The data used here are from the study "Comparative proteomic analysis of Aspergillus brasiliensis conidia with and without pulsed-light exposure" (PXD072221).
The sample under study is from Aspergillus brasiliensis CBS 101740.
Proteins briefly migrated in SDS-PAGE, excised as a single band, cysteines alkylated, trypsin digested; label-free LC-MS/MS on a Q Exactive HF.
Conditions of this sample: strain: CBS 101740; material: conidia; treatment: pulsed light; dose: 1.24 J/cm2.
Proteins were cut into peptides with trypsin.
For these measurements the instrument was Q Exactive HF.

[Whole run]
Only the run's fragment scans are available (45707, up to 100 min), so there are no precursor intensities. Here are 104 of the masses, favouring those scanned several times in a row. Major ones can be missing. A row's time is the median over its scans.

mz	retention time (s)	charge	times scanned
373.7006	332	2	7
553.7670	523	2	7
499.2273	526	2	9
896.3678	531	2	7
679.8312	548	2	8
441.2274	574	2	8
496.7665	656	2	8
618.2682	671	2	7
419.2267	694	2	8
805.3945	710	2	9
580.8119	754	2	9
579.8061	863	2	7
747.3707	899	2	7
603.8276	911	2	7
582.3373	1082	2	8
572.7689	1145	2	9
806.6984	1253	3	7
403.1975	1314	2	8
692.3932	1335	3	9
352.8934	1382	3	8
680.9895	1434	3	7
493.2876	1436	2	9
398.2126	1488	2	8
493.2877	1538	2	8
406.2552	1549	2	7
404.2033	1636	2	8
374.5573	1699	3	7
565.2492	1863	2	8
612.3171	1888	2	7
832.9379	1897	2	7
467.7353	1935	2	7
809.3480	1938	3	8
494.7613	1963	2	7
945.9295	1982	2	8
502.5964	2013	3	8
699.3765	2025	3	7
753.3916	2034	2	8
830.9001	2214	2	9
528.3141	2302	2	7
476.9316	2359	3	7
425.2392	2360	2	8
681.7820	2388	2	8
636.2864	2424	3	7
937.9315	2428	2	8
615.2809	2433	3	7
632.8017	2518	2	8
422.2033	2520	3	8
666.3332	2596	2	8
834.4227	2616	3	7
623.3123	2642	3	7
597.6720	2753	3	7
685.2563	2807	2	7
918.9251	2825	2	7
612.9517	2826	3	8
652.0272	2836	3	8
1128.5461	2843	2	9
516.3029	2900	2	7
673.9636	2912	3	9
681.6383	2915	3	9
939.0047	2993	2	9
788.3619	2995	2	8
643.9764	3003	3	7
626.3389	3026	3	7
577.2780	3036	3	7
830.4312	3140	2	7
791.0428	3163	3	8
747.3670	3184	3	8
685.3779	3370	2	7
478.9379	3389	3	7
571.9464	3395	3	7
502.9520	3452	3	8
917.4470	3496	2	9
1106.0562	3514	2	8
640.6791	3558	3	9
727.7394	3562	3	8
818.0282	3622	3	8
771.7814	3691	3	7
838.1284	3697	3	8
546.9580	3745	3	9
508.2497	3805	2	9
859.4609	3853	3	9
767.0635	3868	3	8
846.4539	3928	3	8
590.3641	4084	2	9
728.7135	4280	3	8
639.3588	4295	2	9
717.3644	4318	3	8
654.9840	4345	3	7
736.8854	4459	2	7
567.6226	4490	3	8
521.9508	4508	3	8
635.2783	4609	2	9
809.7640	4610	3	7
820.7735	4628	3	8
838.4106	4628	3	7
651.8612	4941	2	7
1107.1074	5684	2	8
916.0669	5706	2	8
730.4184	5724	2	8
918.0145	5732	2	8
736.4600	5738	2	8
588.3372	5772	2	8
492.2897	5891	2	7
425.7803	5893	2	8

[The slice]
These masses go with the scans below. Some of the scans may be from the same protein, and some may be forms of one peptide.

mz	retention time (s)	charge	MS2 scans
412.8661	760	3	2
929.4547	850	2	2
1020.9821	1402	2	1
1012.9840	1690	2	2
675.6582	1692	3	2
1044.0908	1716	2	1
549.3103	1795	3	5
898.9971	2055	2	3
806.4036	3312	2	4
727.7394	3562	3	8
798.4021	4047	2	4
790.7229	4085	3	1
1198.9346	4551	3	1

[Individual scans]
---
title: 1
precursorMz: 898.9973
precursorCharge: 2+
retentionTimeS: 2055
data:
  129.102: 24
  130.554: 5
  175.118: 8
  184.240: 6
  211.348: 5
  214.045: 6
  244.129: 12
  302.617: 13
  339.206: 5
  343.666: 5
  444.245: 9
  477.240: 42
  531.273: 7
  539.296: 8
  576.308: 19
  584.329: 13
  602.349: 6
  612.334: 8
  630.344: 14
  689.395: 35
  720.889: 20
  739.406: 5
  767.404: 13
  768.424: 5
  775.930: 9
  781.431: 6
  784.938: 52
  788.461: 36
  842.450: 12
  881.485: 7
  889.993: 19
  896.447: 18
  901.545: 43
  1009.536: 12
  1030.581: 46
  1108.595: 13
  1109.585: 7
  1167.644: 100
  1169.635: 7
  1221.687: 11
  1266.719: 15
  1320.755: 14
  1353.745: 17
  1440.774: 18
Peak labels: 175.12: y1, 477.24: y5, 576.31: y6, 689.40: y7, 788.46: y8, 901.55: y9, 1030.58: y10, 1167.64: y11, 584.33: y11^2+, 1266.72: y12, 1353.75: y13, 1440.77: y14, 720.89: y14^2+, 784.94: y15^2+, 842.45: y16^2+, 444.25: b4, 531.27: b5, 630.34: b6, 767.40: b7, 896.45: b8, 1009.54: b9, 1108.60: b10, 1221.69: b11, 1320.76: b12, 775.93: y15-18^2+, 339.21: b3-18, 612.33: b6-18, 602.35: b11-18^2+, 739.41: a7, 889.99: precursor-18^2+, 244.13: int DK
Possible peptides: {"IDKSSVHEIVLVGGSTR": "near certain"}
Source protein: Endoplasmic reticulum chaperone BIP (ASPBRDRAFT_54786, A0A1L9UND1)

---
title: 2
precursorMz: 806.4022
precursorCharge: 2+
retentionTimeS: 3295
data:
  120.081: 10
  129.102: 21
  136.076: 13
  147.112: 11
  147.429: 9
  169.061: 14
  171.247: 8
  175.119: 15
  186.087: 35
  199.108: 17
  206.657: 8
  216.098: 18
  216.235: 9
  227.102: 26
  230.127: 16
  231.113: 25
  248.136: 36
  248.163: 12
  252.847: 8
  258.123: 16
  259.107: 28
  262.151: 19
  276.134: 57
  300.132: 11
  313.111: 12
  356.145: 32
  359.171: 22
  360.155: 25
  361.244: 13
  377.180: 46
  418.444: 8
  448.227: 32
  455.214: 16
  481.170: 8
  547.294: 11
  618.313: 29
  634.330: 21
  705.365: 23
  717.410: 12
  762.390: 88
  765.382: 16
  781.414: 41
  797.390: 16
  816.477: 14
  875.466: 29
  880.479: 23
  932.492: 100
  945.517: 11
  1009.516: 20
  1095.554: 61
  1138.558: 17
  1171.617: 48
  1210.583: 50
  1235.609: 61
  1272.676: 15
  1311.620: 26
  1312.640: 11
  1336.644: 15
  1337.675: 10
Peak labels: 147.11: y1, 248.16: y2, 361.24: y3, 781.41: y7, 880.48: y8, 1009.52: y9, 1138.56: y10, 1235.61: y11, 618.31: y11^2+, 1336.64: y12, 276.13: b2, 377.18: b3, 129.10: y1-18, 717.41: y7-64, 816.48: y8-64, 945.52: y9-64, 1171.62: y11-64, 258.12: b2-18, 259.11: b2-17, 359.17: b3-18, 360.16: b3-17, 248.14: a2, 797.39: precursor-18^2+, 356.15: int PEE, 455.21: int PEEV, 120.08: immonium F
Possible peptides: {"QFTPEEVSSM(+15.99)VLTK": "near certain"}
Source protein: Endoplasmic reticulum chaperone BIP (ASPBRDRAFT_54786, A0A1L9UND1)
Further peaks fit a co-eluting peptide: ANNTDYGLGASVWSR/2 at m/z 805.88, with 175.12: y1, 186.09: b2, 262.15: y2, 300.13: b3, 448.23: y3, 547.29: y4, 634.33: y5, 705.37: y6, 762.39: y7, 875.47: y8, 932.49: y9, 1095.55: y10, 1210.58: y11

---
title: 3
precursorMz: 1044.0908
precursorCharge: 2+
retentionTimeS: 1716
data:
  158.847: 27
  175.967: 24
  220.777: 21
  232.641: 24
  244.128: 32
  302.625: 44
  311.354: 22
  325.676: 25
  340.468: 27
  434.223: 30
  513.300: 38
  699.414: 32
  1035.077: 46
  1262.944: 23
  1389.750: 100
Peak labels: 434.22: y4, 1389.75: y12, 513.30: b5, 1035.08: precursor-18^2+, 244.13: int DK
Possible peptides: {"VVDKAGKPIIEVEFKGETK": "toss-up"}
Source protein: Endoplasmic reticulum chaperone BIP (ASPBRDRAFT_54786, A0A1L9UND1), if the peptide is right

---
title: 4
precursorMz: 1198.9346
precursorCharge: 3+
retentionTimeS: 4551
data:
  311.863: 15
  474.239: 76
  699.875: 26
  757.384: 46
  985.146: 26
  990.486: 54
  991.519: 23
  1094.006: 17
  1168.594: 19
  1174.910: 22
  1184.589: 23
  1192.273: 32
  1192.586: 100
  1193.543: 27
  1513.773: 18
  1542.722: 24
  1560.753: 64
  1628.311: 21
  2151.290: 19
Peak labels: 474.24: y4, 699.88: y12^2+, 1513.77: y13, 757.38: y13^2+, 1542.72: y27^2+, 1192.27: precursor-18^3+, 1192.59: precursor-17^3+
Possible peptides: {"APAVGIDLGTTYSC(+57.02)VGVFRDDRIEIIANDQGNR picked at isotope +2": "toss-up"}
Source protein: Endoplasmic reticulum chaperone BIP (ASPBRDRAFT_54786, A0A1L9UND1), if the peptide is right

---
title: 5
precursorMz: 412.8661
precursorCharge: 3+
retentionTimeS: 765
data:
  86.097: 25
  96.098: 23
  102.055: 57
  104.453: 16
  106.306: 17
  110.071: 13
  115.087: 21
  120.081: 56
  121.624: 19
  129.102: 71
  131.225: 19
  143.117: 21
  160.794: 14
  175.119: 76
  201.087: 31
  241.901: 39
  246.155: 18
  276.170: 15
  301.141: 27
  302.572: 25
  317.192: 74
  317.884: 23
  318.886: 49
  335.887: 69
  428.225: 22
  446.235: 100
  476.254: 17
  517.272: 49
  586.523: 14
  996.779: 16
Peak labels: 175.12: y1, 246.16: y2, 317.19: y3, 446.24: y4, 517.27: y5, 276.17: b2, 476.25: b4, 428.23: y4-18, 201.09: int AE, 102.06: immonium E, 120.08: immonium F
Possible peptides: {"FKAEDEAEAAR": "near certain"}
Source protein: Endoplasmic reticulum chaperone BIP (ASPBRDRAFT_54786, A0A1L9UND1)

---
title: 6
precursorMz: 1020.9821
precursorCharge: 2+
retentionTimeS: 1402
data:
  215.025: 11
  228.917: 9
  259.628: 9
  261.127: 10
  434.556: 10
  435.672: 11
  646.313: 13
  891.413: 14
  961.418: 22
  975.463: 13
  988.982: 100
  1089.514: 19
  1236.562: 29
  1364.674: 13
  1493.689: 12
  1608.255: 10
Peak labels: 646.31: y6, 961.42: y9, 1089.51: y10, 1364.67: y12, 261.13: b2, 988.98: precursor-64^2+
Possible peptides: {"M(+15.99)LSEAEKFKAEDEAEAAR": "very likely"}
Source protein: Endoplasmic reticulum chaperone BIP (ASPBRDRAFT_54786, A0A1L9UND1)

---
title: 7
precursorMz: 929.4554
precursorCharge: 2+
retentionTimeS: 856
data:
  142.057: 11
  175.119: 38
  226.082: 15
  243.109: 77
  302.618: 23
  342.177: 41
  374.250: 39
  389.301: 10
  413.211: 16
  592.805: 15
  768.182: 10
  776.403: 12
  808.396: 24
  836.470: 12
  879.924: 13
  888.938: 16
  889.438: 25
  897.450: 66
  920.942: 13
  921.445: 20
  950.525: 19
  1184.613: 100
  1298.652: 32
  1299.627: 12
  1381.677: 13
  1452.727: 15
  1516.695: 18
Peak labels: 175.12: y1, 374.25: y3, 836.47: y7, 1184.61: y10, 592.81: y10^2+, 1298.65: y11, 808.40: y14^2+, 243.11: b2, 342.18: b3, 413.21: b4, 1452.73: y13-64, 776.40: y14-64^2+, 226.08: b2-17, 897.45: precursor-64^2+, 920.94: precursor-17^2+, 921.45: precursor-17^2+ 13C
Possible peptides: {"NQVAM(+15.99)NPHNTVFDAKR": "near certain"}
Source protein: Endoplasmic reticulum chaperone BIP (ASPBRDRAFT_54786, A0A1L9UND1)

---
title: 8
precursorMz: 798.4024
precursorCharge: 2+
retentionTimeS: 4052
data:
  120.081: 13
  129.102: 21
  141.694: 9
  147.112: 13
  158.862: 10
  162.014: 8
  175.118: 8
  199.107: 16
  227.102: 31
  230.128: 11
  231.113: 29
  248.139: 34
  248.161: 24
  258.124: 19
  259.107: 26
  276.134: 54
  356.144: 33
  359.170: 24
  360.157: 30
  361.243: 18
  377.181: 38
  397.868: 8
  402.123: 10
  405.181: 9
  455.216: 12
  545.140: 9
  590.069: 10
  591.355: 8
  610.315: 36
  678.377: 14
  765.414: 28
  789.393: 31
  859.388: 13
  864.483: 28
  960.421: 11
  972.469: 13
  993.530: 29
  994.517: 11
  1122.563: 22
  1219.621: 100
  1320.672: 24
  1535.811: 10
Compared with scan 2, the neutral mass is about 16.00 Da lighter. Recurring here: that scan's b2, b3, y1, y2 and y3. Shifted by that mass: scan 2's y7 to 765.41, y8 to 864.48, y9 to 993.53, y10 to 1122.56, y11 to 1219.62.
Peak labels: 147.11: y1, 248.16: y2, 361.24: y3, 591.36: y5, 678.38: y6, 765.41: y7, 864.48: y8, 993.53: y9, 1122.56: y10, 1219.62: y11, 610.32: y11^2+, 1320.67: y12, 276.13: b2, 377.18: b3, 129.10: y1-18, 258.12: b2-18, 259.11: b2-17, 359.17: b3-18, 360.16: b3-17, 248.14: a2, 789.39: precursor-18^2+, 199.11: int TP, 227.10: int PE, 356.14: int PEE, 405.18: int VSSM, 455.22: int PEEV, 120.08: immonium F
Possible peptides: {"QFTPEEVSSMVLTK": "near certain"}
Source protein: Endoplasmic reticulum chaperone BIP (ASPBRDRAFT_54786, A0A1L9UND1)

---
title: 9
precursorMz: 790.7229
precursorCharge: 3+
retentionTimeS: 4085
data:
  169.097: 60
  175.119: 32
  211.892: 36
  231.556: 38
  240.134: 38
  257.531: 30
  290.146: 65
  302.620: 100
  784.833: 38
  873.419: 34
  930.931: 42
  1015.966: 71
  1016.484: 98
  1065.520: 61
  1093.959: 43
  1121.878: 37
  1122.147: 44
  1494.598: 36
Peak labels: 175.12: y1, 290.15: y2, 873.42: y15^2+, 930.93: y16^2+, 1065.52: y19^2+, 169.10: b2, 240.13: b3
Possible peptides: {"APAVGIDLGTTYSC(+57.02)VGVFRDDR picked at isotope +1": "very likely"}
Source protein: Endoplasmic reticulum chaperone BIP (ASPBRDRAFT_54786, A0A1L9UND1)

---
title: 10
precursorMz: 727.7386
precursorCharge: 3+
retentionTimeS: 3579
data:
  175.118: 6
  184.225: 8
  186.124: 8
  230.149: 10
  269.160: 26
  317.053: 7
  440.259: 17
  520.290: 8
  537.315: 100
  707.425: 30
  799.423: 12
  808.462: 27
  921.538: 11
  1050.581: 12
Peak labels: 175.12: y1, 440.26: y4, 537.32: y5, 269.16: y5^2+, 707.43: y7, 808.46: y8, 921.54: y9, 1050.58: y10, 230.15: b2, 799.42: b7, 520.29: y5-17, 186.12: int GK
Possible peptides: {"TKDNNLLGKFELTGIPPAPR": "very likely"}
Source protein: Endoplasmic reticulum chaperone BIP (ASPBRDRAFT_54786, A0A1L9UND1)

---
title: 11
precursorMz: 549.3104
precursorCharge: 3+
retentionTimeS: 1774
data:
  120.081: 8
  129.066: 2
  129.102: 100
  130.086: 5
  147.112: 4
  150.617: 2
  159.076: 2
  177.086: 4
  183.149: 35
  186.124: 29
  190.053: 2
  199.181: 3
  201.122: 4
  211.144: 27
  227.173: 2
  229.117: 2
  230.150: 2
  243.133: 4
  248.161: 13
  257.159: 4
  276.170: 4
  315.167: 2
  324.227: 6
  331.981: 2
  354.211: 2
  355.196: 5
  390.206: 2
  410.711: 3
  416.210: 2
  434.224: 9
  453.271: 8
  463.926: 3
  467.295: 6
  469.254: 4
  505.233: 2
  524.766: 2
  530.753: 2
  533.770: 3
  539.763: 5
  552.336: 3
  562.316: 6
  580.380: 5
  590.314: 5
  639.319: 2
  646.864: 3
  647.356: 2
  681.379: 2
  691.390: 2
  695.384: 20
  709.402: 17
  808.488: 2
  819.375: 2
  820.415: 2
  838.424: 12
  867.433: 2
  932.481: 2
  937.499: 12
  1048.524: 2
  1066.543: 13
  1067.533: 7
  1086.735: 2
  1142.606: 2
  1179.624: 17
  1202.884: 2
Peak labels: 147.11: y1, 248.16: y2, 434.22: y4, 562.32: y5, 355.20: y6^2+, 838.42: y7, 937.50: y8, 469.25: y8^2+, 1066.54: y9, 533.77: y9^2+, 1179.62: y10, 590.31: y10^2+, 646.86: y11^2+, 695.38: y12^2+, 463.93: y12^3+, 129.07: b2, 257.16: b3, 354.21: b4, 467.30: b5, 580.38: b6, 808.49: b8, 129.10: y1-18, 130.09: y1-17, 230.15: y2-18, 416.21: y4-18, 691.39: y6-18, 820.42: y7-18, 410.71: y7-18^2+, 1048.52: y9-18, 524.77: y9-18^2+, 120.08: b3-18^2+, 315.17: int KGE, 324.23: int PII, 453.27: int PIIE, 552.34: int PIIEV, 681.38: int PIIEVE
Possible peptides: {"AGKPIIEVEFKGETK": "near certain"}
Source protein: Endoplasmic reticulum chaperone BIP (ASPBRDRAFT_54786, A0A1L9UND1)

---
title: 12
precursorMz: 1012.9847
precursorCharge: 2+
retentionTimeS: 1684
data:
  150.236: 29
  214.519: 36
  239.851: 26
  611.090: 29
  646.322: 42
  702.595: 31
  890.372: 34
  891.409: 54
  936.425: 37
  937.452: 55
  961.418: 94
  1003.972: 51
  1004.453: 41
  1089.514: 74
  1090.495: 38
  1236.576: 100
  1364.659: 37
Against scan 6, this peptide measures about 15.99 Da lighter. The peaks in common include scan 6's y6, y9, y10 and y12.
Peak labels: 646.32: y6, 890.37: y8, 961.42: y9, 1089.51: y10, 1236.58: y11, 1364.66: y12, 1003.97: precursor-18^2+, 1004.45: precursor-17^2+
Possible peptides: {"MLSEAEKFKAEDEAEAAR": "very likely"}
Source protein: Endoplasmic reticulum chaperone BIP (ASPBRDRAFT_54786, A0A1L9UND1)

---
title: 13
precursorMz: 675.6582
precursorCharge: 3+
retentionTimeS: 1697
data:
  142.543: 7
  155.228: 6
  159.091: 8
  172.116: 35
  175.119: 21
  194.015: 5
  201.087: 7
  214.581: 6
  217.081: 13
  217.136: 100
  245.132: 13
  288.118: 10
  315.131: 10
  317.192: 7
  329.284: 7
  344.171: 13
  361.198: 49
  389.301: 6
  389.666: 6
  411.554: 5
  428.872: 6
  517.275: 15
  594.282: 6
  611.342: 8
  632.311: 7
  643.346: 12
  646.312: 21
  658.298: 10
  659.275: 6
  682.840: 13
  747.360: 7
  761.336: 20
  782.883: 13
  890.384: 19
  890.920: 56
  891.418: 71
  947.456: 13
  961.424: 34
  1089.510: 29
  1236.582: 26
Same neutral mass as scan 12, at another charge and at about the same time. The peaks in common include scan 12's y6, y8, y9, y10 and y11.
Peak labels: 175.12: y1, 317.19: y3, 517.28: y5, 646.31: y6, 761.34: y7, 890.38: y8, 961.42: y9, 1089.51: y10, 1236.58: y11, 682.84: y12^2+, 747.36: y13^2+, 782.88: y14^2+, 890.92: y16^2+, 594.28: y16^3+, 947.46: y17^2+, 245.13: b2, 217.14: a2, 201.09: int EA, 217.08: int SE, 288.12: int SEA, 891.42: y16^2+ 13C
Possible peptides: {"MLSEAEKFKAEDEAEAAR": "near certain"}
Source protein: Endoplasmic reticulum chaperone BIP (ASPBRDRAFT_54786, A0A1L9UND1)

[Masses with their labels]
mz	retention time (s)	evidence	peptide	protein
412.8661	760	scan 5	FKAEDEAEAAR	Endoplasmic reticulum chaperone BIP (A0A1L9UND1)
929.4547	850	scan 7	NQVAM(+15.99)NPHNTVFDAKR	Endoplasmic reticulum chaperone BIP (A0A1L9UND1)
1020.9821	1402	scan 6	M(+15.99)LSEAEKFKAEDEAEAAR	Endoplasmic reticulum chaperone BIP (A0A1L9UND1)
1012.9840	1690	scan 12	MLSEAEKFKAEDEAEAAR	Endoplasmic reticulum chaperone BIP (A0A1L9UND1)
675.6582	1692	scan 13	MLSEAEKFKAEDEAEAAR	Endoplasmic reticulum chaperone BIP (A0A1L9UND1)
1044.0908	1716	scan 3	VVDKAGKPIIEVEFKGETK (uncertain)	Endoplasmic reticulum chaperone BIP (A0A1L9UND1), if the peptide is right
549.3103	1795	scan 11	AGKPIIEVEFKGETK	Endoplasmic reticulum chaperone BIP (A0A1L9UND1)
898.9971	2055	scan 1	IDKSSVHEIVLVGGSTR	Endoplasmic reticulum chaperone BIP (A0A1L9UND1)
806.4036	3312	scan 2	QFTPEEVSSM(+15.99)VLTK	Endoplasmic reticulum chaperone BIP (A0A1L9UND1)
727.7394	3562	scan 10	TKDNNLLGKFELTGIPPAPR	Endoplasmic reticulum chaperone BIP (A0A1L9UND1)
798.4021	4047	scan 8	QFTPEEVSSMVLTK	Endoplasmic reticulum chaperone BIP (A0A1L9UND1)
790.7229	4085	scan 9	APAVGIDLGTTYSC(+57.02)VGVFRDDR picked at isotope +1	Endoplasmic reticulum chaperone BIP (A0A1L9UND1)
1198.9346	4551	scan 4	APAVGIDLGTTYSC(+57.02)VGVFRDDRIEIIANDQGNR picked at isotope +2 (uncertain)	Endoplasmic reticulum chaperone BIP (A0A1L9UND1), if the peptide is right

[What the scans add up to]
- Scans 1, 2, 5, 6, 7, 8, 9, 10, 11, 12 and 13: 8 peptides of Endoplasmic reticulum chaperone BIP (ASPBRDRAFT_54786, A0A1L9UND1). These scans cover residues 2-23, 55-70, 96-124, 324-340, 448-467 and 516-533 of its 637 residues. Scans 3 and 4 may belong here too.